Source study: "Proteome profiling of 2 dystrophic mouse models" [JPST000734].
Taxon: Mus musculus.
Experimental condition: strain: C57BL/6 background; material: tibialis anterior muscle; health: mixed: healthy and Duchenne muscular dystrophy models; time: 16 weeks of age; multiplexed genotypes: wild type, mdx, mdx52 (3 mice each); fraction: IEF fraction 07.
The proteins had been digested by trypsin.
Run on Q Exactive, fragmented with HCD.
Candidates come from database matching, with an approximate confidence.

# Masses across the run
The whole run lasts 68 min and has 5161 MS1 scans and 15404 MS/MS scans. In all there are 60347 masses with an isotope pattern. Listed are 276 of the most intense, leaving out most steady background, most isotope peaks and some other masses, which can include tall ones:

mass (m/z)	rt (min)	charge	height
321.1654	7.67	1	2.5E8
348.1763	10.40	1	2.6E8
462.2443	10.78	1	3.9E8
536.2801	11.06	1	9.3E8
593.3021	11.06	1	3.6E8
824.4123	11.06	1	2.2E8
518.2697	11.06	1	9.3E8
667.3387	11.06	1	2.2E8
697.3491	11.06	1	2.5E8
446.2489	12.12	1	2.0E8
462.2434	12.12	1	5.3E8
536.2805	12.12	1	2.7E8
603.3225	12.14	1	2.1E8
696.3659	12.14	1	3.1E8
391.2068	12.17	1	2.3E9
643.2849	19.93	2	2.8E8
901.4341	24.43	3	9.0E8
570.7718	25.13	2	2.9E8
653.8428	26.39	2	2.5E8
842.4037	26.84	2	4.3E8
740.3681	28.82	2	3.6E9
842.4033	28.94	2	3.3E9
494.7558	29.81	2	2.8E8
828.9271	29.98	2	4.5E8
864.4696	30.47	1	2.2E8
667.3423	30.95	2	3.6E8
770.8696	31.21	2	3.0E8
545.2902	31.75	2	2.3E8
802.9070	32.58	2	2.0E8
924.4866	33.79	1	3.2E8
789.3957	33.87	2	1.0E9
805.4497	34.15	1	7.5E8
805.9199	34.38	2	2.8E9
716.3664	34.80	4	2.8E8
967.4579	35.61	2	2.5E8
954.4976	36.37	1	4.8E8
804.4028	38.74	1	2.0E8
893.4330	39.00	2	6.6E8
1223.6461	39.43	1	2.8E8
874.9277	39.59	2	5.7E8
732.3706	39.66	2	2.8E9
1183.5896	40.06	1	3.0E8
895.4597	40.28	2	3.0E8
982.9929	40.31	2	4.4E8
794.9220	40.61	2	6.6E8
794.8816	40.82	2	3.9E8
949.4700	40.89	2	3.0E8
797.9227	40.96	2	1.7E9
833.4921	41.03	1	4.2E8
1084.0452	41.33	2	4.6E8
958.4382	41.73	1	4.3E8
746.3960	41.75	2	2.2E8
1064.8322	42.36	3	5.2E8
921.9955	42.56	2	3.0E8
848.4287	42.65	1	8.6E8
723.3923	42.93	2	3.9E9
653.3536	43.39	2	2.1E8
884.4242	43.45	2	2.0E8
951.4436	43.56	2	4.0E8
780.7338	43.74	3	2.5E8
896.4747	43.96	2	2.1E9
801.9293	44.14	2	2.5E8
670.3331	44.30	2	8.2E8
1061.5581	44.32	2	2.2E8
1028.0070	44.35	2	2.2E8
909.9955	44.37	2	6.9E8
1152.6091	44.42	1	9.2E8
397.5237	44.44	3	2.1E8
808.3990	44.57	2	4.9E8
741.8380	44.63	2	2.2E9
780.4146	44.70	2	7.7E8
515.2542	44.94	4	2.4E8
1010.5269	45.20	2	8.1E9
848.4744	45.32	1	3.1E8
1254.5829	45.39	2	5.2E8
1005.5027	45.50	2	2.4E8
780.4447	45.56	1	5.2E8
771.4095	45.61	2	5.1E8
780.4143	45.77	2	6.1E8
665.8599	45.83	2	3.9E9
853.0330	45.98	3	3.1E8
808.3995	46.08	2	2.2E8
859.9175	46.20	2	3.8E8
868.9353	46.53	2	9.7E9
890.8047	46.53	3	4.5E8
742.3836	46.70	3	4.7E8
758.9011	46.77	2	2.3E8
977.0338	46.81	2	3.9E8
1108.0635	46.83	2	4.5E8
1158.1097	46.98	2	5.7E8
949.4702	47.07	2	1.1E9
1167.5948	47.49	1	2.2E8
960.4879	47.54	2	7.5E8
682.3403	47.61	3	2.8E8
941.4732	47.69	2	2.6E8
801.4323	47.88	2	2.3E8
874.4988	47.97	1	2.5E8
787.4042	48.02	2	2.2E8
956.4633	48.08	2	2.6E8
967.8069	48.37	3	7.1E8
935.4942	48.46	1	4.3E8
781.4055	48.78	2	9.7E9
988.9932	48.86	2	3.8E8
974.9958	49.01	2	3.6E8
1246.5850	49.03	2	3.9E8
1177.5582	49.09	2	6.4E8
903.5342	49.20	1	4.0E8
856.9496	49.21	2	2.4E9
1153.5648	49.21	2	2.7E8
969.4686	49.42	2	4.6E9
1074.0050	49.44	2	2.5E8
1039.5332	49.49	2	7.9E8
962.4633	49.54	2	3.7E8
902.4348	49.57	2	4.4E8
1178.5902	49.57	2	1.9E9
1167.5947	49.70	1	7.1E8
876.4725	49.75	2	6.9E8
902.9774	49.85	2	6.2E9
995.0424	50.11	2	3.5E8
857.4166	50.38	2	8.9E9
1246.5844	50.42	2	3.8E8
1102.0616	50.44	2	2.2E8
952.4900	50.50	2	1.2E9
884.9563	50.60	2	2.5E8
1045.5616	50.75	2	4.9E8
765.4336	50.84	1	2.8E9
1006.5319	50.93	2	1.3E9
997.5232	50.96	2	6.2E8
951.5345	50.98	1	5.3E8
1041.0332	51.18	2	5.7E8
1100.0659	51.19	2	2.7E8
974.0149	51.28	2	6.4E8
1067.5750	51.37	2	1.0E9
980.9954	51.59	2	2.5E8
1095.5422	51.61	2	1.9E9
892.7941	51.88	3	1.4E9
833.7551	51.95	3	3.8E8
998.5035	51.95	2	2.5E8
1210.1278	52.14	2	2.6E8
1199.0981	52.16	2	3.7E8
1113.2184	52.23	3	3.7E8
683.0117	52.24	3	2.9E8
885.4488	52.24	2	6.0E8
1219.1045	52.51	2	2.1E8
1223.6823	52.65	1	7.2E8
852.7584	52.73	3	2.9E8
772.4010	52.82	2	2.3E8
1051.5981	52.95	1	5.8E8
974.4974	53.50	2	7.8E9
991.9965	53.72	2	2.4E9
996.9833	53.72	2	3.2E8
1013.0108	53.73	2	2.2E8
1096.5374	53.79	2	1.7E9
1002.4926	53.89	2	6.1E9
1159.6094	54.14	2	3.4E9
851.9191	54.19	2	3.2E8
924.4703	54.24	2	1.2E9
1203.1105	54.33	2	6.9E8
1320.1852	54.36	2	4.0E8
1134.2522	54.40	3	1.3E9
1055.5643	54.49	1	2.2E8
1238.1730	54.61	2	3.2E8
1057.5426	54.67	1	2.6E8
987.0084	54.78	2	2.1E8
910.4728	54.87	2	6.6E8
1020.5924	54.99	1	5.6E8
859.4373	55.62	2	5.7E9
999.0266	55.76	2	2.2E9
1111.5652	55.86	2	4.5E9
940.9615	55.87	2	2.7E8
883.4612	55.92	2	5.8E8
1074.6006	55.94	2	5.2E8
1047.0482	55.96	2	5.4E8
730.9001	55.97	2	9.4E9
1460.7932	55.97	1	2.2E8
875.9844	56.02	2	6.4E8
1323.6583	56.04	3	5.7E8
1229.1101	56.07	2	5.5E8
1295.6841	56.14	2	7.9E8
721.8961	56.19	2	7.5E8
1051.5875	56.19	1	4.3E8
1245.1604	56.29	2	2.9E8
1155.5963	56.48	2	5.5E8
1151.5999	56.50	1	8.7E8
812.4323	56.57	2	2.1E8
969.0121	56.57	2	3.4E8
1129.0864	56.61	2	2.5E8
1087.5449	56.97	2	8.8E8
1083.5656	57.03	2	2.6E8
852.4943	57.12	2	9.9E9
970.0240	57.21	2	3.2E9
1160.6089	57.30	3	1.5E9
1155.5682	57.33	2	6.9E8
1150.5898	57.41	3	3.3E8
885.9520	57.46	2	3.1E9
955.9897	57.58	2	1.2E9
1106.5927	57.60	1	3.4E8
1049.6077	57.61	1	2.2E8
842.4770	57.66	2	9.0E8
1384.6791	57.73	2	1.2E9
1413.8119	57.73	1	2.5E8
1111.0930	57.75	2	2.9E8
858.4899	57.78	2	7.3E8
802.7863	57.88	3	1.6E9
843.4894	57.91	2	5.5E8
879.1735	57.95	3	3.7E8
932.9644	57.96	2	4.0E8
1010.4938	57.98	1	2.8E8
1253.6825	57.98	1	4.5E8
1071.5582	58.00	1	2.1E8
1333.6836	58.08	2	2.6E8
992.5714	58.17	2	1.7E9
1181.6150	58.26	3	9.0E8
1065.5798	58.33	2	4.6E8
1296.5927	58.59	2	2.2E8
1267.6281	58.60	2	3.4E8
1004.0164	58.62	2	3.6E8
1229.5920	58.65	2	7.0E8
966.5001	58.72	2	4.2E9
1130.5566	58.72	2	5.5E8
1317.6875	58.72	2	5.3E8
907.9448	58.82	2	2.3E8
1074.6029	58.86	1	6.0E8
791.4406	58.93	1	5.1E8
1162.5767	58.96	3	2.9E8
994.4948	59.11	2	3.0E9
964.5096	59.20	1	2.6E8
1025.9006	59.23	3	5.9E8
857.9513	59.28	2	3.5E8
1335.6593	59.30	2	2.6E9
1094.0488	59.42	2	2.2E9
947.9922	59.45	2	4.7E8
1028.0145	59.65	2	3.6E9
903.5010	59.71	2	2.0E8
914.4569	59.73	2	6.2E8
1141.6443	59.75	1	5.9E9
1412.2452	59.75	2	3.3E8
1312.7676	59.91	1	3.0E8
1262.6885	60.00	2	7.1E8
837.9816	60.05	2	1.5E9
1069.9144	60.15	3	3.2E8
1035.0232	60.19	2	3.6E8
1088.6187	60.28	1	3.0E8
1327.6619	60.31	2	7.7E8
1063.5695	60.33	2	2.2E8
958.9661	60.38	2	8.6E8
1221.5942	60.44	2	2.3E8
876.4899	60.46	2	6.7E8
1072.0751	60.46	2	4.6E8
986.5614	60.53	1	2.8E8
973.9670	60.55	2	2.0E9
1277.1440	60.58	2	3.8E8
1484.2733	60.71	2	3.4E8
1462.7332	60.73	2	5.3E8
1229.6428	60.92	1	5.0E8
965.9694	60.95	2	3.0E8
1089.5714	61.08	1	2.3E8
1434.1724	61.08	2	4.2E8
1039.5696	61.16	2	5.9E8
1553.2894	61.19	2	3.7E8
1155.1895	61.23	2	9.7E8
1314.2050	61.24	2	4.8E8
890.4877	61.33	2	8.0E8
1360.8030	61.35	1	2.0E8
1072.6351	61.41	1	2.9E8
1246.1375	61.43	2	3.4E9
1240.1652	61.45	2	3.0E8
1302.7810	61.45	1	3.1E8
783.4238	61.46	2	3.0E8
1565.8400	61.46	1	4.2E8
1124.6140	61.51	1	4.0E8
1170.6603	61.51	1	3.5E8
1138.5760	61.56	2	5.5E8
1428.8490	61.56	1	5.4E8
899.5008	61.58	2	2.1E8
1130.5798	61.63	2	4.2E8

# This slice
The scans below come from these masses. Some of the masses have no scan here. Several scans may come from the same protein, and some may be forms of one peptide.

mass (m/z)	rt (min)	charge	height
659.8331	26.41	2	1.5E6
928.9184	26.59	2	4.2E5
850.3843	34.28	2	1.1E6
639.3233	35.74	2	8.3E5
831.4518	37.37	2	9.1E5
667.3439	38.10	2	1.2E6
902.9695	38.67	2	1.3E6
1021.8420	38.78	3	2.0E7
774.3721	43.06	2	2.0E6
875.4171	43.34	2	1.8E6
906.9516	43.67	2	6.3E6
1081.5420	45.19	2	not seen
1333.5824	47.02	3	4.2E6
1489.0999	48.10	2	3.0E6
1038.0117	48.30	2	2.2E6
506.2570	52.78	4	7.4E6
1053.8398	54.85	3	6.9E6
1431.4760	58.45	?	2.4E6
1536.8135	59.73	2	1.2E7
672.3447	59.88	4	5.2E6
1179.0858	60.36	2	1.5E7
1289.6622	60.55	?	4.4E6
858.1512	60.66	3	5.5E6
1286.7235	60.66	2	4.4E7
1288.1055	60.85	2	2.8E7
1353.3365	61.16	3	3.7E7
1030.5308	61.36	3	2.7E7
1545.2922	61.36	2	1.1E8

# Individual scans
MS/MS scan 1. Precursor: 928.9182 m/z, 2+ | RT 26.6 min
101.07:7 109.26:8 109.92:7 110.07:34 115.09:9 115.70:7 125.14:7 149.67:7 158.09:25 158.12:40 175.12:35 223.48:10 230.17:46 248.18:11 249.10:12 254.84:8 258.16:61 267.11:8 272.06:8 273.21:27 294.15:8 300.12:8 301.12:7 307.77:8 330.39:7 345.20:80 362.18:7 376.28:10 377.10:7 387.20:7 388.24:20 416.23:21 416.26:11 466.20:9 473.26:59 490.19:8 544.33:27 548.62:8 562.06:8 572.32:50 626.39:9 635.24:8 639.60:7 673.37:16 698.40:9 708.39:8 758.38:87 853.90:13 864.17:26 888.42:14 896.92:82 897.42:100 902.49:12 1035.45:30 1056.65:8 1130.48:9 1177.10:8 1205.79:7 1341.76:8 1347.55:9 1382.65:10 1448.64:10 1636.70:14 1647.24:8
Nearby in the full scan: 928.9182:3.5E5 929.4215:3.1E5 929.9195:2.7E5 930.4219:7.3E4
Top candidate: (+229.16)-DAGVTC(+57.02)SDGSNLEM(+15.99)R
Confidence: near certain
Identified fragments:
y1 +R: 175.12
b1 +(+229.16)-D: 345.20
b2 +A: 416.23
b3 +G: 473.26
b4 +V: 572.32
b5 +T: 673.37
b8 +C(+57.02)SD: 1035.45
y1-NH3: 158.09
y2-CH4SO: 258.16
y3-CH4SO: 387.20
y7-CH4SO: 758.38
y14-CH4SO: 1448.64
a2: 388.24
a4: 544.33
prec-CH4SO(2+): 896.92
tag ion: 230.17
prec-CH4SO(2+) iso1: 897.42

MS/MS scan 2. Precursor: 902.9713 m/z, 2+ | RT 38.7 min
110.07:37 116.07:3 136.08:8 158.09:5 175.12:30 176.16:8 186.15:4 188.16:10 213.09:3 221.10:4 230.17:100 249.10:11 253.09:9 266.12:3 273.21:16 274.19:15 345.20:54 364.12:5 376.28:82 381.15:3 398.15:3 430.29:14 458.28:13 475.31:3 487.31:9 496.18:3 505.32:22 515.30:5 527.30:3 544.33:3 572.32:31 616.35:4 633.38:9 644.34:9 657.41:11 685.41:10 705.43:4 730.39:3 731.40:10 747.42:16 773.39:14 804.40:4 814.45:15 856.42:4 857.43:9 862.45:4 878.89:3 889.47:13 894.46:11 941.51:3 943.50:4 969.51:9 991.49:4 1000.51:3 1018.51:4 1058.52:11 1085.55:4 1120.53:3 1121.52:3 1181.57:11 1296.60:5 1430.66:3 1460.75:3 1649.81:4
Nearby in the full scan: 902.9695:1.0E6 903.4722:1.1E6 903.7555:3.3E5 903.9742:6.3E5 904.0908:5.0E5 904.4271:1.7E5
Top candidate: (+229.16)-DLNLEEDNQEK(+229.16)
Confidence: near certain
Identified fragments:
y1 +K(+229.16): 376.28
y2 +E: 505.32
y3 +Q: 633.38
y4 +N: 747.42
y5 +D: 862.45
y6 +E: 991.49
y7 +E: 1120.53
y10 +LNL: 1460.75
b1 +(+229.16)-D: 345.20
b2 +L: 458.28
b3 +N: 572.32
b4 +L: 685.41
b5 +E: 814.45
b6 +E: 943.50
b7 +D: 1058.52
y2-H2O: 487.31
y3-NH3: 616.35
y4-NH3: 730.39
a2: 430.29
a3: 544.33
a4: 657.41
prec-NH3(2+): 894.46
tag ion: 230.17
y7 iso1: 1121.52

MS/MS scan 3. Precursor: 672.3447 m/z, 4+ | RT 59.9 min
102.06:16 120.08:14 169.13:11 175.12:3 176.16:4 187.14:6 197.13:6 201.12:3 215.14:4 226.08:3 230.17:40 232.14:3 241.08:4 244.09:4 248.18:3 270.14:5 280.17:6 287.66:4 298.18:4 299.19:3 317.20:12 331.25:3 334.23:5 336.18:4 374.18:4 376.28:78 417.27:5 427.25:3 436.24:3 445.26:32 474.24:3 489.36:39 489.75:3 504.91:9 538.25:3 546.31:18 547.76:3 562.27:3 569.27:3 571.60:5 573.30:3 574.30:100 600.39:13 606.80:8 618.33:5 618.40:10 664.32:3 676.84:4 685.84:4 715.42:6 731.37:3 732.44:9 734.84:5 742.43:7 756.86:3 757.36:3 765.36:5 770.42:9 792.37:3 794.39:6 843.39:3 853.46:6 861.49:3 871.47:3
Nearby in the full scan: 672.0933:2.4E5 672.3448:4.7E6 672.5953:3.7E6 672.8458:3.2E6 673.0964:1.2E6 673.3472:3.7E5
Top candidate: (+229.16)-SQEPVTLDFLDAELENEIK(+229.16) with a calcium ion in place of two protons (+37.947 Da) (unlocalised)
Confidence: very likely
Identified fragments:
y1 +K(+229.16): 376.28
y2 +I: 489.36
y3 +E: 618.40
y4 +N: 732.44
y5 +E: 861.49
y9(2+): 664.32
y11(2+) +FL: 794.39
b1 +(+229.16)-S: 317.20
b2 +Q: 445.26
b3 +E: 574.30
b5 +PV: 770.42
b6 +T: 871.47
y3-H2O: 600.39
y4-NH3: 715.42
y12-NH3(2+): 843.39
b2-H2O: 427.25
b6-H2O: 853.46
a2: 417.27
a3: 546.31
a5: 742.43
internal PV-CO: 169.13
internal TL-CO: 187.14
internal PV: 197.13
internal VT: 201.12
internal TL: 215.14
internal EN-H2O: 226.08
internal EN: 244.09
internal PVT-H2O: 280.17
internal PVT: 298.18
immonium E: 102.06
immonium F: 120.08
tag ion: 230.17

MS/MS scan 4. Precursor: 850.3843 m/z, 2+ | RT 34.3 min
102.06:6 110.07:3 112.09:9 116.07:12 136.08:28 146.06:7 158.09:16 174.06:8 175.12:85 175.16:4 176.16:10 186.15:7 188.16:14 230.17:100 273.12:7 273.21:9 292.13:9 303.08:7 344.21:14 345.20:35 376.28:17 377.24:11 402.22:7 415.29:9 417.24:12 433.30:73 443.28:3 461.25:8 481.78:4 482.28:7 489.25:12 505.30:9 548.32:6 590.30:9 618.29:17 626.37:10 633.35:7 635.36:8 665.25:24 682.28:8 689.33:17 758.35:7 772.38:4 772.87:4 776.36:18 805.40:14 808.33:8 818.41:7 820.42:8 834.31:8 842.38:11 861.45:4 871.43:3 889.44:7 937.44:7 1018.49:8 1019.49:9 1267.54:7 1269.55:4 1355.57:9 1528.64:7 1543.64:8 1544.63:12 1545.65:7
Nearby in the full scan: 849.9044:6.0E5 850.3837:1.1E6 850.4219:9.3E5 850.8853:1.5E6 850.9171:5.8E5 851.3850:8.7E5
Top candidate: (+229.16)-DGSEASLEW(+31.99)SSDR
Confidence: very likely
Identified fragments:
y1 +R: 175.12
y5: 682.28
y12: 1355.57
b1 +(+229.16)-D: 345.20
b2 +G: 402.22
b3 +S: 489.25
b4 +E: 618.29
b5 +A: 689.33
b6 +S: 776.36
b7 +L: 889.44
b8 +E: 1018.49
y1-NH3: 158.09
y2-NH3: 273.12
y5-NH3: 665.25
b6-H2O: 758.35
b7-H2O: 871.43
a3: 461.25
a4: 590.30
a7: 861.45
immonium E: 102.06
immonium R-NH3: 112.09
tag ion: 230.17
b8 iso1: 1019.49

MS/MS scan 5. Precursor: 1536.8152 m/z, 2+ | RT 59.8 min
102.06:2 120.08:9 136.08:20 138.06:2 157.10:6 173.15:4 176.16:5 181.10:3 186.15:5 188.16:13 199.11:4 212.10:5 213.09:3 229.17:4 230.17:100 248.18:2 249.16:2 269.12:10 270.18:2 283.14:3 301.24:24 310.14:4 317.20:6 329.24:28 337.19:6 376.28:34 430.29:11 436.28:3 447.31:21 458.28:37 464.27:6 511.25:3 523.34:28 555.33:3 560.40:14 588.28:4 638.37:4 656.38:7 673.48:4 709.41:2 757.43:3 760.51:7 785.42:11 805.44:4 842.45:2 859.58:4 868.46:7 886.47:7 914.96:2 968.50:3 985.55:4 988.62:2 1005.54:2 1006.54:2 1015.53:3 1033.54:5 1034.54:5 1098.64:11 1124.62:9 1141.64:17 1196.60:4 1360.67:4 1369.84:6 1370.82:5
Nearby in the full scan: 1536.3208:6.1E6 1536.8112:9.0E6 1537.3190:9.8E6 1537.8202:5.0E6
Top candidate: (+229.16)-VEPTETFYYIDDPNGLEVSIIAK(+229.16) at M+1
Confidence: very likely
Identified fragments:
y1 +K(+229.16): 376.28
y2 +A: 447.31
y3 +I: 560.40
y4 +I: 673.48
y5 +S: 760.51
y6 +V: 859.58
y7 +E: 988.62
y11: 1369.84
b1 +(+229.16)-V: 329.24
b2 +E: 458.28
b3 +P: 555.33
b4 +T: 656.38
b5 +E: 785.42
b6 +T: 886.47
b7 +F: 1033.54
b8 +Y: 1196.60
b4-H2O: 638.37
b6-H2O: 868.46
b7-H2O: 1015.53
a1: 301.24
a2: 430.29
a5: 757.43
a7: 1005.54
internal PT-H2O: 181.10
internal PT: 199.11
internal PN: 212.10
internal DP: 213.09
internal PNG: 269.12
internal PNGLE: 511.25
immonium E: 102.06
immonium F: 120.08
immonium Y: 136.08
tag ion: 230.17
a7 iso1: 1006.54
b7 iso1: 1034.54

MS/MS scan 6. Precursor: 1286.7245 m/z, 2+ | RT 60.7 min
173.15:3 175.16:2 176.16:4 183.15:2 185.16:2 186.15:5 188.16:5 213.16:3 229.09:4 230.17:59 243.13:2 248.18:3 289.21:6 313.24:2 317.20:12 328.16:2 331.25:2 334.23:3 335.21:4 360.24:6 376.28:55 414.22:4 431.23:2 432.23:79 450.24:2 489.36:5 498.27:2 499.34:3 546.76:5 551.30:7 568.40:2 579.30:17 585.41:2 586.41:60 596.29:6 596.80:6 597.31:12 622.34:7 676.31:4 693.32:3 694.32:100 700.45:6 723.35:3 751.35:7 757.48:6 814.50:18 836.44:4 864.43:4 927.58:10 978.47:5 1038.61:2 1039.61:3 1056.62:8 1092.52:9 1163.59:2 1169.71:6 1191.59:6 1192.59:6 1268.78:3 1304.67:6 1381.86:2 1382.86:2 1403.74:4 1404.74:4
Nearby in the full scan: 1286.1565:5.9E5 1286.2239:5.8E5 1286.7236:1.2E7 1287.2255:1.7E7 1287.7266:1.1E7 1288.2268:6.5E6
Top candidate: (+229.16)-SDFN(+0.98)GLNNVLVIELGGNPLK(+229.16)
Confidence: near certain
Identified fragments:
y1 +K(+229.16): 376.28
y2 +L: 489.36
y3 +P: 586.41
y4 +N: 700.45
y5 +G: 757.48
y6 +G: 814.50
y7 +L: 927.58
y8 +E: 1056.62
y9 +I: 1169.71
y10 +V: 1268.78
y11 +L: 1381.86
b1 +(+229.16)-S: 317.20
b2 +D: 432.23
b3 +F: 579.30
b4 +N(+0.98): 694.32
b5 +G: 751.35
b6 +L: 864.43
b7 +N: 978.47
b8 +N: 1092.52
b9 +V: 1191.59
b10 +L: 1304.67
b11 +V: 1403.74
y3-H2O: 568.40
y8-H2O: 1038.61
b2-H2O: 414.22
b4-H2O: 676.31
a1: 289.21
a3: 551.30
a5: 723.35
a6: 836.44
a9: 1163.59
internal VL-CO: 185.16
internal VL: 213.16
internal NN: 229.09
internal IE: 243.13
internal NNV: 328.16
tag ion: 230.17
y8-H2O iso1: 1039.61
b9 iso1: 1192.59
y11 iso1: 1382.86
b11 iso1: 1404.74

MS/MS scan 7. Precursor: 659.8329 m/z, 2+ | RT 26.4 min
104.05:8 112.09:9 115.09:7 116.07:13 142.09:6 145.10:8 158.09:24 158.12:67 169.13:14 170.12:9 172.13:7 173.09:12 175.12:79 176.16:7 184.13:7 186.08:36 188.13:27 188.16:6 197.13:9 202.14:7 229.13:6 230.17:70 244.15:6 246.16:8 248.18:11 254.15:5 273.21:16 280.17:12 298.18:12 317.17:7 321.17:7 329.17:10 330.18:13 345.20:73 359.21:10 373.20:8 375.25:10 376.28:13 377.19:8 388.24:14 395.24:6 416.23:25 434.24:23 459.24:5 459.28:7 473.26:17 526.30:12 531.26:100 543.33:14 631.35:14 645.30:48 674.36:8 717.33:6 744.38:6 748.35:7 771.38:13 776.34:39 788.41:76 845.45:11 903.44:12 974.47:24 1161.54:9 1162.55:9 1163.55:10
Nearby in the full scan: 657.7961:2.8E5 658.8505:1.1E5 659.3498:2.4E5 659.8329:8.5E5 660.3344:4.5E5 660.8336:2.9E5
Top candidate: (+229.16)-DAN(+0.98)NMPVTAR
Confidence: near certain
Identified fragments:
y1 +R: 175.12
y2 +A: 246.16
y5 +PVT: 543.33
y6 +M: 674.36
y7 +N: 788.41
y8 +N(+0.98): 903.44
y9 +A: 974.47
b1 +(+229.16)-D: 345.20
b2 +A: 416.23
b3 +N(+0.98): 531.26
b4 +N: 645.30
b5 +M: 776.34
y1-NH3: 158.09
y2-NH3: 229.13
y3-NH3: 330.18
y5-NH3: 526.30
y6-NH3(2+): 329.17
y7-NH3: 771.38
a2: 388.24
a5: 748.35
internal TA-CO: 145.10
internal PV-CO: 169.13
internal TA: 173.09
internal PV: 197.13
internal PVT-H2O: 280.17
internal PVT: 298.18
immonium M: 104.05
immonium R-NH3: 112.09
tag ion: 230.17

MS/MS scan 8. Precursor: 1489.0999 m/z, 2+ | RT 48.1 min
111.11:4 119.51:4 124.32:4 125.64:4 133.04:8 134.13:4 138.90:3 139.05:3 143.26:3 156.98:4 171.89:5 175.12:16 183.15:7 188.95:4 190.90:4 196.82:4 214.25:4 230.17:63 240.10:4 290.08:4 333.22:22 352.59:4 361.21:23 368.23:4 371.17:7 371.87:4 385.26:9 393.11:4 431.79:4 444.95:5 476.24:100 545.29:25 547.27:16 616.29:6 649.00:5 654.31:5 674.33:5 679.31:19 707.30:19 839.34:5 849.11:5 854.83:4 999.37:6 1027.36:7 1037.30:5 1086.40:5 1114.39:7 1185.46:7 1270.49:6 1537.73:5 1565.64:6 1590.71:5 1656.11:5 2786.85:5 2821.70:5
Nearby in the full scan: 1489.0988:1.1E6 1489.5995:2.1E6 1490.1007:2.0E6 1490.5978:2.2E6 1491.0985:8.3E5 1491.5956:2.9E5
Top candidate: (+229.16)-MDAC(+57.02)C(+57.02)C(+57.02)SVGAAWGTEEC(+57.02)EEC(+57.02)PLR
Confidence: near certain
Identified fragments:
y1 +R: 175.12
y3 +PL: 385.26
y4 +C(+57.02): 545.29
y5 +E: 674.33
y12: 1565.64
b1 +(+229.16)-M: 361.21
b2 +D: 476.24
b3 +A: 547.27
b4 +C(+57.02): 707.30
b6 +C(+57.02)C(+57.02): 1027.36
b7 +S: 1114.39
b9 +VG: 1270.49
y3-NH3: 368.23
a1: 333.22
a4: 679.31
a6: 999.37
a7: 1086.40
internal EC(+57.02): 290.08
internal C(+57.02)PL: 371.17
immonium C(cam): 133.04
tag ion: 230.17

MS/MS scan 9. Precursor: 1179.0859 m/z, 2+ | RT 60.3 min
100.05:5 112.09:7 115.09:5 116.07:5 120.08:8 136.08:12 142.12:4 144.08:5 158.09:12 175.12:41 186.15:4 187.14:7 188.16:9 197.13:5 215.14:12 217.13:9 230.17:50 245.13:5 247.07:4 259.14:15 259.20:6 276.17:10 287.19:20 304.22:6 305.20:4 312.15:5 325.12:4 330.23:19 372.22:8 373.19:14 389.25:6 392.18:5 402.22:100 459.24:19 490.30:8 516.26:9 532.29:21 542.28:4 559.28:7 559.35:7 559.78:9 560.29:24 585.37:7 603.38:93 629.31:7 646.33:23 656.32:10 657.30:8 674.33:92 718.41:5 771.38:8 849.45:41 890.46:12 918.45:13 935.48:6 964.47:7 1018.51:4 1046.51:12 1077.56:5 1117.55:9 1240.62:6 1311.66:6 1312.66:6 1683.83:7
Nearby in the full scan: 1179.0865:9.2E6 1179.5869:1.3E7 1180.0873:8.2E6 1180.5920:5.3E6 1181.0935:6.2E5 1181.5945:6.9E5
Top candidate: (+229.16)-GDGTNPFQAYLDMDLTLTR
Confidence: near certain
Identified fragments:
y1 +R: 175.12
y2 +T: 276.17
y3 +L: 389.25
y4 +T: 490.30
y5 +L: 603.38
y6 +D: 718.41
y7 +M: 849.45
y8 +D: 964.47
y9 +L: 1077.56
y10 +Y: 1240.62
y11 +A: 1311.66
y14 +PFQ: 1683.83
b1 +(+229.16)-G: 287.19
b2 +D: 402.22
b3 +G: 459.24
b4 +T: 560.29
b5 +N: 674.33
b6 +P: 771.38
b7 +F: 918.45
b8 +Q: 1046.51
b9 +A: 1117.55
y1-NH3: 158.09
y2-NH3: 259.14
y3-NH3: 372.22
y5-H2O: 585.37
b4-H2O: 542.28
b5-H2O: 656.32
b5-NH3: 657.30
a1: 259.20
a4: 532.29
a5: 646.33
a7: 890.46
a8: 1018.51
internal LT-CO: 187.14
internal LT-H2O: 197.13
internal LT: 215.14
internal PF-CO: 217.13
internal PF: 245.13
internal DM: 247.07
internal PFQ: 373.19
internal YLD: 392.18
immonium R-NH3: 112.09
immonium F: 120.08
immonium Y: 136.08
tag ion: 230.17
y11 iso1: 1312.66

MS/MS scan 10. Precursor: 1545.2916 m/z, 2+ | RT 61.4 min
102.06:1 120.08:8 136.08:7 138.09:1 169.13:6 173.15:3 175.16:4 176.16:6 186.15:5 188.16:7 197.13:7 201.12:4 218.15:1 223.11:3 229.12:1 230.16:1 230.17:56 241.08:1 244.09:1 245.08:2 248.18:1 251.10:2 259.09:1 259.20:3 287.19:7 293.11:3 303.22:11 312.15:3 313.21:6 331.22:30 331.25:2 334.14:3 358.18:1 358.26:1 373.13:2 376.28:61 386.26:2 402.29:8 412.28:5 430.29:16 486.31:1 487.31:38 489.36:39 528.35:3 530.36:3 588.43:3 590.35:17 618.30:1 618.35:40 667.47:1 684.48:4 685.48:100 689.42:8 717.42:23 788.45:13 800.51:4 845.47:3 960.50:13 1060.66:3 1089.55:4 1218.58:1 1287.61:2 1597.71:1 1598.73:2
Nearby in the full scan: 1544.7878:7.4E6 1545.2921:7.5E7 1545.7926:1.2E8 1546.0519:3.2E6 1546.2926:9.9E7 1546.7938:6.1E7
Top candidate: (+229.16)-TVGMVAGDEESYEVFADLFDPVIK(+229.16)
Confidence: near certain
Identified fragments:
y1 +K(+229.16): 376.28
y2 +I: 489.36
y3 +V: 588.43
y4 +P: 685.48
y5 +D: 800.51
y7 +LF: 1060.66
b1 +(+229.16)-T: 331.22
b2 +V: 430.29
b3 +G: 487.31
b4 +M: 618.35
b5 +V: 717.42
b6 +A: 788.45
b7 +G: 845.47
b8 +D: 960.50
b9 +E: 1089.55
b10 +E: 1218.58
b13 +SYE: 1597.71
y1-H2O: 358.26
y4-H2O: 667.47
b2-H2O: 412.28
b11-H2O: 1287.61
a1: 303.22
a2: 402.29
a4: 590.35
a5: 689.42
internal PV-CO: 169.13
internal PV: 197.13
internal EV-CO: 201.12
internal SY-CO: 223.11
internal EV: 229.12
internal EE-H2O: 241.08
internal AGD: 244.09
internal DE: 245.08
internal SY: 251.10
internal EE: 259.09
internal YE: 293.11
internal DPV: 312.15
internal FAD: 334.14
internal AGDE: 373.13
immonium E: 102.06
immonium F: 120.08
immonium Y: 136.08
tag ion: 230.17

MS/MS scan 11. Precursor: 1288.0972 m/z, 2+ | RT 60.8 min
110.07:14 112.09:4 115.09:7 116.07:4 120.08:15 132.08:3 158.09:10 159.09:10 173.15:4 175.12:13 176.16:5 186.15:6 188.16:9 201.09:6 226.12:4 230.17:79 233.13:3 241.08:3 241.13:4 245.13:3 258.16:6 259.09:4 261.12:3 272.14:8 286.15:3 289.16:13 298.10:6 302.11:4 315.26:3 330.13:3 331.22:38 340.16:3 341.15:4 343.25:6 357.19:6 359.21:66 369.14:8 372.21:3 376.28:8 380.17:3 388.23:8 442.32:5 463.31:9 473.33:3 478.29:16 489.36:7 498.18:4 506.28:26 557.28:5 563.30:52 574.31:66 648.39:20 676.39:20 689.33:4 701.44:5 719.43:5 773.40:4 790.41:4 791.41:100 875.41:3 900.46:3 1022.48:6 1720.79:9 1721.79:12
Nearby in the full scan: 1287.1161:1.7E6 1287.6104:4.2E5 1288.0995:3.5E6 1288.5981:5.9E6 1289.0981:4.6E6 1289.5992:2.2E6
Top candidate: (+229.16)-EFGIDPQNM(+15.99)FEFWDWVGGR
Confidence: near certain
Identified fragments:
y1 +R: 175.12
y3 +GG: 289.16
y4 +V: 388.23
y5 +W: 574.31
y6 +D: 689.33
y7 +W: 875.41
y8 +F: 1022.48
b1 +(+229.16)-E: 359.21
b2 +F: 506.28
b3 +G: 563.30
b4 +I: 676.39
b5 +D: 791.41
y1-NH3: 158.09
y3-NH3: 272.14
y5-NH3: 557.28
y14-CH4SO: 1720.79
b5-H2O: 773.40
a1: 331.22
a2: 478.29
a4: 648.39
internal PQ: 226.12
internal WV-CO: 258.16
internal WV: 286.15
internal WD: 302.11
internal PQN: 340.16
internal DPQ: 341.15
immonium R-NH3: 112.09
immonium F: 120.08
immonium W: 159.09
tag ion: 230.17
y14-CH4SO iso1: 1721.79

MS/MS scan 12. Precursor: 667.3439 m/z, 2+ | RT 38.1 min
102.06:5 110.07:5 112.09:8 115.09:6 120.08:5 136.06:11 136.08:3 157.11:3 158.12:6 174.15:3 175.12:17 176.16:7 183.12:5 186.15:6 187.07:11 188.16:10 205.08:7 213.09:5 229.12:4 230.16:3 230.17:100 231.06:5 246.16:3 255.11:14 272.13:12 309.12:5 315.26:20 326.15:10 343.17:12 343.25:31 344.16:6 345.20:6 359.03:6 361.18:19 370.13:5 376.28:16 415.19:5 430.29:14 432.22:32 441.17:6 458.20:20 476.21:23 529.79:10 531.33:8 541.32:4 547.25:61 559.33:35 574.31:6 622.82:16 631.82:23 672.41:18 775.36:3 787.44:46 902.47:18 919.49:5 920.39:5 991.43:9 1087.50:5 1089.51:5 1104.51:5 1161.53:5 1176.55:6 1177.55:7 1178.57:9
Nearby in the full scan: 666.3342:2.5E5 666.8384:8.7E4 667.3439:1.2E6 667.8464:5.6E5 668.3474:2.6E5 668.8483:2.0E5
Top candidate: (+229.16)-LSELDDRADA
Confidence: near certain
Identified fragments:
y2 +DA: 205.08
y4 +RA: 432.22
y5 +D: 547.25
y7 +LD: 775.36
y9 +SE: 991.43
b1 +(+229.16)-L: 343.25
b2 +S: 430.29
b3 +E: 559.33
b4 +L: 672.41
b5 +D: 787.44
b6 +D: 902.47
b7(2+) +R: 529.79
b9(2+) +AD: 622.82
y2-H2O: 187.07
y4-NH3: 415.19
b3-H2O: 541.32
a1: 315.26
a3: 531.33
internal LD: 229.12
internal DD: 231.06
internal DR: 272.13
internal DRA: 343.17
internal DDRA: 458.20
immonium E: 102.06
immonium R-NH3: 112.09
tag ion: 230.17

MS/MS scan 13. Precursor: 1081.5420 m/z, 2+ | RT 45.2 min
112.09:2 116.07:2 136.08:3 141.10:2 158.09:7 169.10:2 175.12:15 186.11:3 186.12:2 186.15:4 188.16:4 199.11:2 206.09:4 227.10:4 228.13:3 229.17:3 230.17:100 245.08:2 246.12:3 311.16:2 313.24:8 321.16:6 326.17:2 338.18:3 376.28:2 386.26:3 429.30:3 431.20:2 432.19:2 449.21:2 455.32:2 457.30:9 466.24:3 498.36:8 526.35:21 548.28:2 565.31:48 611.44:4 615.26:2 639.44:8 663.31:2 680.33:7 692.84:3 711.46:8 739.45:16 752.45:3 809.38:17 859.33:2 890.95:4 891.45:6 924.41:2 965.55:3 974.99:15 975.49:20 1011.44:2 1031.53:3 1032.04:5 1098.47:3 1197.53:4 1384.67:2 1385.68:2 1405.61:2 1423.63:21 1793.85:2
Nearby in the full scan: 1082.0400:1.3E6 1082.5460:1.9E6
Top candidate: (+229.16)-LPAK(+100.02)PEVSSDEDVQYR
Confidence: very likely
Identified fragments:
y1 +R: 175.12
y2 +Y: 338.18
y3 +Q: 466.24
y4 +V: 565.31
y5 +D: 680.33
y6 +E: 809.38
y7 +D: 924.41
y8 +S: 1011.44
y9 +S: 1098.47
y10 +V: 1197.53
y12 +PE: 1423.63
b4: 739.45
b6 +PE: 965.55
y1-NH3: 158.09
y2-NH3: 321.16
y3-NH3: 449.21
y4-NH3: 548.28
y5-NH3: 663.31
y12-H2O: 1405.61
a4: 711.46
internal PEV: 326.17
internal PEVSSD: 615.26
immonium R-NH3: 112.09
immonium Y: 136.08
tag ion: 230.17

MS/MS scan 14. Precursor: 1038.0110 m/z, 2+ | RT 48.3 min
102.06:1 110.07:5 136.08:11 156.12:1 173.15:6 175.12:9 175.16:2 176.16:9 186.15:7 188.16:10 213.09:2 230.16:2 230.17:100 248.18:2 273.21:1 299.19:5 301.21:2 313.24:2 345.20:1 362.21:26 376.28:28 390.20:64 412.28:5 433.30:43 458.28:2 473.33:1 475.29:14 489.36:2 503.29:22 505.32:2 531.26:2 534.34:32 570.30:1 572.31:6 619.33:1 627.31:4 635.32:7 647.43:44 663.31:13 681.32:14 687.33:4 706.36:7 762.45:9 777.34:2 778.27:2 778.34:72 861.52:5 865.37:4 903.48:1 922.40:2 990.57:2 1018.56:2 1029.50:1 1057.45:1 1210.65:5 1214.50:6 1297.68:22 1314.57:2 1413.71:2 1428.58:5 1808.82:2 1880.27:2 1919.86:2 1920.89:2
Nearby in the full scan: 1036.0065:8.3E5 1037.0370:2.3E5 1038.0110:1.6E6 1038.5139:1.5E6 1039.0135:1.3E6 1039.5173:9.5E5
Top candidate: (+229.16)-C(+57.02)IC(+57.02)N(+0.98)SGYEVDITGK(+229.16)
Confidence: near certain
Identified fragments:
y1 +K(+229.16): 376.28
y2 +G: 433.30
y3 +T: 534.34
y4 +I: 647.43
y5 +D: 762.45
y6 +V: 861.52
y7 +E: 990.57
y9 +GY: 1210.65
y10 +S: 1297.68
b1 +(+229.16)-C(+57.02): 390.20
b2 +I: 503.29
b3 +C(+57.02): 663.31
b4 +N(+0.98): 778.34
b5 +S: 865.37
b6 +G: 922.40
b8 +YE: 1214.50
b10 +VD: 1428.58
a1: 362.21
a2: 475.29
a3: 635.32
prec-NH3(2+): 1029.50
immonium E: 102.06
immonium Y: 136.08
tag ion: 230.17

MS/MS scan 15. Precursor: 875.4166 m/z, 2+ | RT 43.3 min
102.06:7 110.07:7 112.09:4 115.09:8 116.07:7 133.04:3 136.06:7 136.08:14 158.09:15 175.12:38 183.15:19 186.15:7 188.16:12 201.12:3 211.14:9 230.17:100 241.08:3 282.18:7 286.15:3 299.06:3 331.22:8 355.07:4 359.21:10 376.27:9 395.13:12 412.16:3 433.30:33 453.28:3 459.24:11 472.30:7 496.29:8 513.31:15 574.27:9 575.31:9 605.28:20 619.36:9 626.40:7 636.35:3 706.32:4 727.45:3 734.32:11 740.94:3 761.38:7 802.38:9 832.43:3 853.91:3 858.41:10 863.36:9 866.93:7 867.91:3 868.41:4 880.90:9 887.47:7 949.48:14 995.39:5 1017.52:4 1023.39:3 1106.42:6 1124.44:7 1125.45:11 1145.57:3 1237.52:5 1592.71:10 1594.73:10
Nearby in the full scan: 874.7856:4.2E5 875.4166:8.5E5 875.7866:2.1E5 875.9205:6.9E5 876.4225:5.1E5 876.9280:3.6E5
Top candidate: (+229.16)-YD(-18.01)DEEC(+57.02)TLPIAGR
Confidence: toss-up
Close rivals: (+229.16)-YDD(-18.01)EEC(+57.02)TLPIAGR, toss-up
Too few site-determining ions to place the modification firmly.
Identified fragments, assuming the first:
y1 +R: 175.12
y5: 513.31
y6 +L: 626.40
y7 +T: 727.45
y8 +C(+57.02): 887.47
y10 +EE: 1145.57
b3 +(+229.16)-YD(-18.01)D: 605.28
b4 +E: 734.32
b5 +E: 863.36
b6 +C(+57.02): 1023.39
b7 +T: 1124.44
b8 +L: 1237.52
y1-NH3: 158.09
y3-NH3: 286.15
y5-NH3: 496.29
b7-H2O: 1106.42
a4: 706.32
a6: 995.39
internal PIA: 282.18
immonium E: 102.06
immonium R-NH3: 112.09
immonium C(cam): 133.04
immonium Y: 136.08
tag ion: 230.17

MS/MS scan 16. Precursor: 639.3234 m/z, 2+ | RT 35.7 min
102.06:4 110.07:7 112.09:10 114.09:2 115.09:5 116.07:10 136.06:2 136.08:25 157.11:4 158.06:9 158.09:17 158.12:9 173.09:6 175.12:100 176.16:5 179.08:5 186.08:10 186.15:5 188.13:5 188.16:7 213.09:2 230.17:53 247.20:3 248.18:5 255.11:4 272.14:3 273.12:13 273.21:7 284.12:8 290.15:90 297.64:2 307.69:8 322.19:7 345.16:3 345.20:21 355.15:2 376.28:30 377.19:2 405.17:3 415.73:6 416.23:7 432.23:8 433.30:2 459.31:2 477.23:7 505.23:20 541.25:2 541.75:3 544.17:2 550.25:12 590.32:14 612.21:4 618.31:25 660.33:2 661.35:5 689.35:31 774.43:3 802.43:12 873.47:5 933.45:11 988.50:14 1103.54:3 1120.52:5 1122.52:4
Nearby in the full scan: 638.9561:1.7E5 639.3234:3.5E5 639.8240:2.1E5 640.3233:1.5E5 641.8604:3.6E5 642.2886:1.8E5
Top candidate: (+229.16)-N(+0.98)C(+57.02)LALADDR
Confidence: near certain
Identified fragments:
y1 +R: 175.12
y2 +D: 290.15
y3 +D: 405.17
y6 +ALA: 660.33
y8 +C(+57.02)L: 933.45
b1 +(+229.16)-N(+0.98): 345.20
b2 +C(+57.02): 505.23
b3 +L: 618.31
b4 +A: 689.35
b5 +L: 802.43
b6 +A: 873.47
b7 +D: 988.50
y1-H2O: 157.11
y1-NH3: 158.09
y2-H2O: 272.14
y2-NH3: 273.12
a2: 477.23
a3: 590.32
a4: 661.35
a5: 774.43
internal C(+57.02)LA: 345.16
immonium R-NH3: 112.09
tag ion: 230.17

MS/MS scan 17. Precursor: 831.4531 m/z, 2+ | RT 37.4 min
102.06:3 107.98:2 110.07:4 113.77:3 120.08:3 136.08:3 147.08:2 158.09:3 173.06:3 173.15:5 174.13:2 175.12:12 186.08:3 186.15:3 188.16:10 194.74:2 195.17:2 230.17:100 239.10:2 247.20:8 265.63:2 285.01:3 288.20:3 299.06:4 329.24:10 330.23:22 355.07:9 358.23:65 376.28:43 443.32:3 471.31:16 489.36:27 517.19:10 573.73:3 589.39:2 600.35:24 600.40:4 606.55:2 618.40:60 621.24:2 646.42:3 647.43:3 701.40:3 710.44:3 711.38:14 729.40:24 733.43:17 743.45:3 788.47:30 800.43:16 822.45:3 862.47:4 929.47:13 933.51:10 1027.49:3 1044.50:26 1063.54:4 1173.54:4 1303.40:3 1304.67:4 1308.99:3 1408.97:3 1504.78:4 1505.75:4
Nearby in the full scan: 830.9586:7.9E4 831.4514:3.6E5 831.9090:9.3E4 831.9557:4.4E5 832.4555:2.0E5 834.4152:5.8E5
Top candidate: (+229.16)-QLEEAEN(+0.98)ELK(+229.16)
Confidence: near certain
Identified fragments:
y1 +K(+229.16): 376.28
y2 +L: 489.36
y3 +E: 618.40
y4 +N(+0.98): 733.43
y5 +E: 862.47
y6 +A: 933.51
y9 +LEE: 1304.67
b1 +(+229.16)-Q: 358.23
b2 +L: 471.31
b3 +E: 600.35
b4 +E: 729.40
b5 +A: 800.43
b6 +E: 929.47
b7 +N(+0.98): 1044.50
b8 +E: 1173.54
y3-H2O: 600.40
b4-H2O: 711.38
a1: 330.23
a2: 443.32
a4: 701.40
prec-H2O(2+): 822.45
immonium E: 102.06
tag ion: 230.17

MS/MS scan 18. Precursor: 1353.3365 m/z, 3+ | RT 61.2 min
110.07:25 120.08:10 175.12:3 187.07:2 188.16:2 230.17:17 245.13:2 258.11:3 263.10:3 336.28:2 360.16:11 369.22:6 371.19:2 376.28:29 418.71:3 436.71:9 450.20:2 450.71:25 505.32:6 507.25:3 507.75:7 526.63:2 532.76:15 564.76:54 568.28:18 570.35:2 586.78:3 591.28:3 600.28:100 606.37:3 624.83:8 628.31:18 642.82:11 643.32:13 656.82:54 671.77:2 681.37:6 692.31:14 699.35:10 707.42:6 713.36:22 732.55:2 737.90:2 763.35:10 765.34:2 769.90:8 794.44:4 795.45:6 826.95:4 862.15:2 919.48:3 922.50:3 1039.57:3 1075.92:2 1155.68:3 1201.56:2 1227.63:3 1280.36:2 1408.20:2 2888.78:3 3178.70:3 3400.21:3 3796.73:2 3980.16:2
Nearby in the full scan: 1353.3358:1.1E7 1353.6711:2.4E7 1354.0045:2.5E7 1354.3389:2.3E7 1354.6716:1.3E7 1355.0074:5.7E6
Top candidate: (+229.16)-AM(+15.99)EDAHLDAILILGEAFASEEPFDFGTQSTTEK(+229.16)
Confidence: near certain
Identified fragments:
y1 +K(+229.16): 376.28
y2 +E: 505.32
y3 +T: 606.37
y4 +T: 707.42
y5 +S: 794.44
y6 +Q: 922.50
y9 +FGT: 1227.63
b4: 692.31
b5 +A: 763.35
b6(2+) +H: 450.71
b7(2+) +L: 507.25
b8(2+) +D: 564.76
b9(2+) +A: 600.28
b10(2+) +I: 656.82
b11(2+) +L: 713.36
b12(2+) +I: 769.90
b15(2+) +LGE: 919.48
b4-CH4SO: 628.31
b5-CH4SO: 699.35
b9-H2O(2+): 591.28
internal DA: 187.07
internal PF: 245.13
internal GEA: 258.11
internal FD: 263.10
internal PFD: 360.16
internal LGEA: 371.19
immonium H: 110.07
immonium F: 120.08
tag ion: 230.17

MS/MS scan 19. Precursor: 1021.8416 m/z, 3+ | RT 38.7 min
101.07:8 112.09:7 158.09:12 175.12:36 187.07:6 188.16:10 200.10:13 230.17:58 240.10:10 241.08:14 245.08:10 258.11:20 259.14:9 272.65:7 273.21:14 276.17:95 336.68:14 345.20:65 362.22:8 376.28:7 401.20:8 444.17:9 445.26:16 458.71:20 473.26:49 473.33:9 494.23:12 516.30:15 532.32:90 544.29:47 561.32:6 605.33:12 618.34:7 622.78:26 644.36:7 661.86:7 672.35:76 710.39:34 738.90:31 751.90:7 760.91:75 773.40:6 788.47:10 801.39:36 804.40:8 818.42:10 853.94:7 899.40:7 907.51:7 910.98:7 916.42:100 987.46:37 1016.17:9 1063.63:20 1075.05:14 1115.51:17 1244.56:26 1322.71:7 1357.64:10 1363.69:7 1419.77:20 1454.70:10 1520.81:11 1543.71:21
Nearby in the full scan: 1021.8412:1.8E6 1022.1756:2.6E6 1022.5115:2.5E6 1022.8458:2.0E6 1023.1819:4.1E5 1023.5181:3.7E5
Top candidate: (+229.16)-DQAQEDAQEIADTPSGDK(+229.16)TSLETR
Confidence: near certain
Identified fragments:
y1 +R: 175.12
y2 +T: 276.17
y5 +SLE: 605.33
y7 +K(+229.16)T: 1063.63
y7(2+): 532.32
y9(2+) +GD: 618.34
y10 +S: 1322.71
y10(2+): 661.86
y11 +P: 1419.77
y11(2+): 710.39
y12 +T: 1520.81
y12(2+): 760.91
y13(2+) +D: 818.42
y14(2+) +A: 853.94
b1 +(+229.16)-D: 345.20
b2 +Q: 473.26
b3 +A: 544.29
b4 +Q: 672.35
b5 +E: 801.39
b6 +D: 916.42
b7 +A: 987.46
b8 +Q: 1115.51
b9 +E: 1244.56
b10 +I: 1357.64
b12 +AD: 1543.71
y1-NH3: 158.09
y2-NH3: 259.14
y12-H2O(2+): 751.90
b6-NH3: 899.40
a2: 445.26
a3: 516.30
a4: 644.36
a5: 773.40
prec-NH3(3+): 1016.17
internal DA: 187.07
internal QA: 200.10
internal QE-H2O: 240.10
internal ED: 245.08
internal QE: 258.11
internal IADT: 401.20
internal AQED: 444.17
immonium Q: 101.07
immonium R-NH3: 112.09
tag ion: 230.17

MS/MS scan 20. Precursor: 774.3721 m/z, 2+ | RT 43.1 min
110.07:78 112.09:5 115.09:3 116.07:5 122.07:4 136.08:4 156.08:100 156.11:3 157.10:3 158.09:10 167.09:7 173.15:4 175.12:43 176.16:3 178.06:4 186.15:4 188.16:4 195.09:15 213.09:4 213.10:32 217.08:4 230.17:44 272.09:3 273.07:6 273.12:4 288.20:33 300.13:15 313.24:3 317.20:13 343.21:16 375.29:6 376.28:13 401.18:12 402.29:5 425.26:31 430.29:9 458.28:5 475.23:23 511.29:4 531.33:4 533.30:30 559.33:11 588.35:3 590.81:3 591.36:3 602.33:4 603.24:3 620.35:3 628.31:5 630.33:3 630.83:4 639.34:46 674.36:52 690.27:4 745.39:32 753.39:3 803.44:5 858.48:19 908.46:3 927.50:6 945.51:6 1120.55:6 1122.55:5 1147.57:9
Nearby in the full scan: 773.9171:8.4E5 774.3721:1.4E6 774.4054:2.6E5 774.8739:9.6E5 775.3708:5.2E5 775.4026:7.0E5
Top candidate: (+229.16)-SLEDALSSDTSGH
Confidence: near certain
Identified fragments:
y1 +H: 156.08
y2 +G: 213.10
y3 +S: 300.13
y4 +T: 401.18
y6 +SD: 603.24
y7 +S: 690.27
b1 +(+229.16)-S: 317.20
b2 +L: 430.29
b3 +E: 559.33
b4 +D: 674.36
b5 +A: 745.39
b6 +L: 858.48
b7 +S: 945.51
b9 +SD: 1147.57
y2-H2O: 195.09
b7-H2O: 927.50
a2: 402.29
a3: 531.33
internal DT: 217.08
immonium H: 110.07
tag ion: 230.17

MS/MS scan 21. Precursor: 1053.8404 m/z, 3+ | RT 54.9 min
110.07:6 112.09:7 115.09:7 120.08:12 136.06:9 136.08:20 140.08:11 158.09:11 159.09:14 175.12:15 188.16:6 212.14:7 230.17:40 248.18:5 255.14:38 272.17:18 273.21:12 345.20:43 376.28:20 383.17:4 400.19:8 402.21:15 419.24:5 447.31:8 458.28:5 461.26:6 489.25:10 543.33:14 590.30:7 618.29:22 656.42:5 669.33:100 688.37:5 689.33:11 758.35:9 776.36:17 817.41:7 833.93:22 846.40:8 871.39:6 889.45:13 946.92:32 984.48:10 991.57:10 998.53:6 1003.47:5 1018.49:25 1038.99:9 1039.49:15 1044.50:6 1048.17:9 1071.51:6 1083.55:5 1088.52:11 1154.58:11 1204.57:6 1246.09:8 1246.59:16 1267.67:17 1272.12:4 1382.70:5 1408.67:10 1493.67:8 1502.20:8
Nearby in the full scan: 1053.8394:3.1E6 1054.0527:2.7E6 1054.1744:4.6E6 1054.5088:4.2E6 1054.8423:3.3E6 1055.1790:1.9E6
Against scan 4, this peptide measures about 1459.75 Da heavier. Shared peaks include scan 4's b2, b3, b4, b5, b6, b7, b8 and y1.
Top candidate: (+229.16)-DGSEASLEWSSDRQDIAVISDSYFPR
Confidence: near certain
Identified fragments:
y1 +R: 175.12
y2 +P: 272.17
y3 +F: 419.24
y5 +SY: 669.33
y7 +SD: 871.39
y8 +I: 984.48
y9 +V: 1083.55
y10 +A: 1154.58
y11 +I: 1267.67
y12 +D: 1382.70
y14(2+) +RQ: 833.93
y18(2+): 1071.51
b1 +(+229.16)-D: 345.20
b2 +G: 402.21
b3 +S: 489.25
b4 +E: 618.29
b5 +A: 689.33
b6 +S: 776.36
b7 +L: 889.45
b8 +E: 1018.49
b9 +W: 1204.57
b12 +SSD: 1493.67
b15(2+) +RQD: 946.92
b16(2+) +I: 1003.47
b17(2+) +A: 1038.99
b18(2+) +V: 1088.52
b21(2+) +ISD: 1246.09
y1-NH3: 158.09
y2-NH3: 255.14
b6-H2O: 758.35
a3: 461.26
a4: 590.30
prec-NH3(3+): 1048.17
internal DRQ: 400.19
immonium R-NH3: 112.09
immonium F: 120.08
immonium Y: 136.08
immonium W: 159.09
tag ion: 230.17
b17(2+) iso1: 1039.49
b21(2+) iso1: 1246.59

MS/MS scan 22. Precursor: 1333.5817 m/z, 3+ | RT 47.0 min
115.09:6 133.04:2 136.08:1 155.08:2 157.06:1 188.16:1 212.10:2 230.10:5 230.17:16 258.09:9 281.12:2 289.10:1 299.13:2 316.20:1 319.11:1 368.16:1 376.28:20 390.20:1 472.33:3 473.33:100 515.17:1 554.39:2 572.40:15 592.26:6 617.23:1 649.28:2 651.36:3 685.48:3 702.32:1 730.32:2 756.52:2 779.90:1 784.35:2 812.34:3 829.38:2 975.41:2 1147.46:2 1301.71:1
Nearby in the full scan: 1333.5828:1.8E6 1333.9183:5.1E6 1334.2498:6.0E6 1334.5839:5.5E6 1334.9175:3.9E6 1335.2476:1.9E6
Top candidate: (+229.16)-C(+57.02)SDGYYGDSTLGTSSDC(+57.02)QPC(+57.02)PC(+57.02)PGGSSC(+57.02)AIVPK(+229.16)
Confidence: very likely
Identified fragments:
y1 +K(+229.16): 376.28
y2 +P: 473.33
y3 +V: 572.40
y4 +I: 685.48
y5 +A: 756.52
y11: 1301.71
y11(2+): 651.36
y13(2+) +PC(+57.02): 779.90
b1 +(+229.16)-C(+57.02): 390.20
b3 +SD: 592.26
b4 +G: 649.28
b5 +Y: 812.34
b6 +Y: 975.41
b8 +GD: 1147.46
y3-H2O: 554.39
a5: 784.35
internal PG: 155.08
internal PGG: 212.10
internal PC(+57.02)-CO: 230.10
internal PC(+57.02): 258.09
internal C(+57.02)Q: 289.10
internal PGGS: 299.13
internal SC(+57.02)A: 319.11
internal PC(+57.02)PC(+57.02): 515.17
immonium C(cam): 133.04
immonium Y: 136.08
tag ion: 230.17

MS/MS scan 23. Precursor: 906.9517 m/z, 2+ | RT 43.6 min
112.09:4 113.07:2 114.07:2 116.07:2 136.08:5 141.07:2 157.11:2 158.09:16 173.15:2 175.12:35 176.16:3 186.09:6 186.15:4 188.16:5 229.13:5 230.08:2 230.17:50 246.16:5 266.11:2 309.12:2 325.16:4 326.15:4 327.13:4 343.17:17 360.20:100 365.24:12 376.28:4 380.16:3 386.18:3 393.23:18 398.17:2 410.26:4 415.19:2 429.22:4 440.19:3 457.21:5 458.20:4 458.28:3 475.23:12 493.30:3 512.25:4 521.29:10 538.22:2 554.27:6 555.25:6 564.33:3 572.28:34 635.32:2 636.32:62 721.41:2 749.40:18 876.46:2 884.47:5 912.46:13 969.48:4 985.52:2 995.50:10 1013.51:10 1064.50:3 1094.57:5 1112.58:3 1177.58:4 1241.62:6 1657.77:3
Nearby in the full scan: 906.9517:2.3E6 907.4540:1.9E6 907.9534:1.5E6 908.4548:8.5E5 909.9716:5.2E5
Top candidate: (+229.16)-YQDLYTVEPN(+0.98)NAR
Confidence: near certain
Identified fragments:
y1 +R: 175.12
y2 +A: 246.16
y3 +N: 360.20
y4 +N(+0.98): 475.23
y5 +P: 572.28
y9: 1064.50
y10 +L: 1177.58
b1 +(+229.16)-Y: 393.23
b2 +Q: 521.29
b3 +D: 636.32
b4 +L: 749.40
b5 +Y: 912.46
b6 +T: 1013.51
b7 +V: 1112.58
b8 +E: 1241.62
y1-H2O: 157.11
y1-NH3: 158.09
y2-NH3: 229.13
y3-NH3: 343.17
y4-H2O: 457.21
y4-NH3: 458.20
y5-NH3: 555.25
b6-H2O: 995.50
b7-H2O: 1094.57
a1: 365.24
a2: 493.30
a4: 721.41
a5: 884.47
a6: 985.52
internal NA: 186.09
internal N(+0.98)N: 230.08
internal PN(+0.98)N: 327.13
internal PN(+0.98)NA: 398.17
immonium R-NH3: 112.09
immonium Y: 136.08
tag ion: 230.17

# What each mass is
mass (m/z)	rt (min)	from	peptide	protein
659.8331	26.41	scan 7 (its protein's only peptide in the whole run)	(+229.16)-DAN(+0.98)NMPVTAR	a variant or close relative of Prdx6 (rests on one peptide)
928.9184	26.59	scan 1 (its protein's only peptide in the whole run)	(+229.16)-DAGVTC(+57.02)SDGSNLEM(+15.99)R	Cd163 (rests on one peptide)
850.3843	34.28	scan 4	(+229.16)-DGSEASLEW(+31.99)SSDR	Lamc1
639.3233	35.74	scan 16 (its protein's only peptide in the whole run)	(+229.16)-N(+0.98)C(+57.02)LALADDR	Macroh2a1 (rests on one peptide)
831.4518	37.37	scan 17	(+229.16)-QLEEAEN(+0.98)ELK(+229.16)	Lamc1
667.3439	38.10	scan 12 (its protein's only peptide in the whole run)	(+229.16)-LSELDDRADA	Vamp1 (or a close relative) (rests on one peptide)
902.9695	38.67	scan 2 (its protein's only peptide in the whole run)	(+229.16)-DLNLEEDNQEK(+229.16)	Ifi205a (rests on one peptide)
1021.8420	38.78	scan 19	(+229.16)-DQAQEDAQEIADTPSGDK(+229.16)TSLETR	a variant or close relative of Anxa6
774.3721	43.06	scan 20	(+229.16)-SLEDALSSDTSGH	Anxa6
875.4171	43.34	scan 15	(+229.16)-YD(-18.01)DEEC(+57.02)TLPIAGR (site uncertain)	Fbn1
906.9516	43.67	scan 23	(+229.16)-YQDLYTVEPN(+0.98)NAR	Cacna2d1
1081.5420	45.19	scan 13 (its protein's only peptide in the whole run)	(+229.16)-LPAK(+100.02)PEVSSDEDVQYR	Hadha (rests on one peptide)
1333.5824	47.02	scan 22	(+229.16)-C(+57.02)SDGYYGDSTLGTSSDC(+57.02)QPC(+57.02)PC(+57.02)PGGSSC(+57.02)AIVPK(+229.16)	Lamc1
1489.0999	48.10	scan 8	(+229.16)-MDAC(+57.02)C(+57.02)C(+57.02)SVGAAWGTEEC(+57.02)EEC(+57.02)PLR	Fbn1
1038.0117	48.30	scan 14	(+229.16)-C(+57.02)IC(+57.02)N(+0.98)SGYEVDITGK(+229.16)	Fbn1
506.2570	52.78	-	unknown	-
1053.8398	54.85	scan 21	(+229.16)-DGSEASLEWSSDRQDIAVISDSYFPR	Lamc1
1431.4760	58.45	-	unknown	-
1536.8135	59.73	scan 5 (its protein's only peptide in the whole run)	(+229.16)-VEPTETFYYIDDPNGLEVSIIAK(+229.16) at M+1	C3 (rests on one peptide)
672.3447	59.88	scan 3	(+229.16)-SQEPVTLDFLDAELENEIK(+229.16), carrying a calcium ion in place of two protons (+37.947 Da) at an undetermined site	Cacna2d1
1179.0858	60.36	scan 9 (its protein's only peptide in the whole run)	(+229.16)-GDGTNPFQAYLDMDLTLTR	Rtn2 (rests on one peptide)
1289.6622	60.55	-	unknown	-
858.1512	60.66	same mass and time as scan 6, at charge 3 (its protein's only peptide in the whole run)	(+229.16)-SDFN(+0.98)GLNNVLVIELGGNPLK(+229.16)	Dcn (rests on one peptide)
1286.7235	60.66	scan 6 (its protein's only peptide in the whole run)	(+229.16)-SDFN(+0.98)GLNNVLVIELGGNPLK(+229.16)	Dcn (rests on one peptide)
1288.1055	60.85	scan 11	(+229.16)-EFGIDPQNM(+15.99)FEFWDWVGGR	Gpi
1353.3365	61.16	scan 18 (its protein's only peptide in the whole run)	(+229.16)-AM(+15.99)EDAHLDAILILGEAFASEEPFDFGTQSTTEK(+229.16)	Coq8a (rests on one peptide)
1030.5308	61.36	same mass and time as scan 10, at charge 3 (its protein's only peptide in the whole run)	(+229.16)-TVGMVAGDEESYEVFADLFDPVIK(+229.16)	Ckmt2 (rests on one peptide)
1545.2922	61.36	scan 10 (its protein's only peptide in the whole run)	(+229.16)-TVGMVAGDEESYEVFADLFDPVIK(+229.16)	Ckmt2 (rests on one peptide)

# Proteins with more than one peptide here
- Scans 3 and 23: 2 peptides of Voltage-dependent calcium channel subunit alpha-2/delta-1 (Cacna2d1, O08532). These scans cover residues 64-76 and 553-571 of its 1103 residues.
- Scans 4, 17, 21 and 22: 4 peptides of Laminin subunit gamma-1 (Lamc1, P02468). These scans cover residues 530-555, 752-784 and 1465-1474 of its 1607 residues.
- Scans 8, 14 and 15: 3 peptides of Fibrillin-1 (Fbn1, Q61554). These scans cover residues 750-763, 964-976 and 979-1001 of its 2873 residues.
- Scans 19 and 20: 2 peptides of Annexin A6 (Anxa6, P14824) or of its close relatives.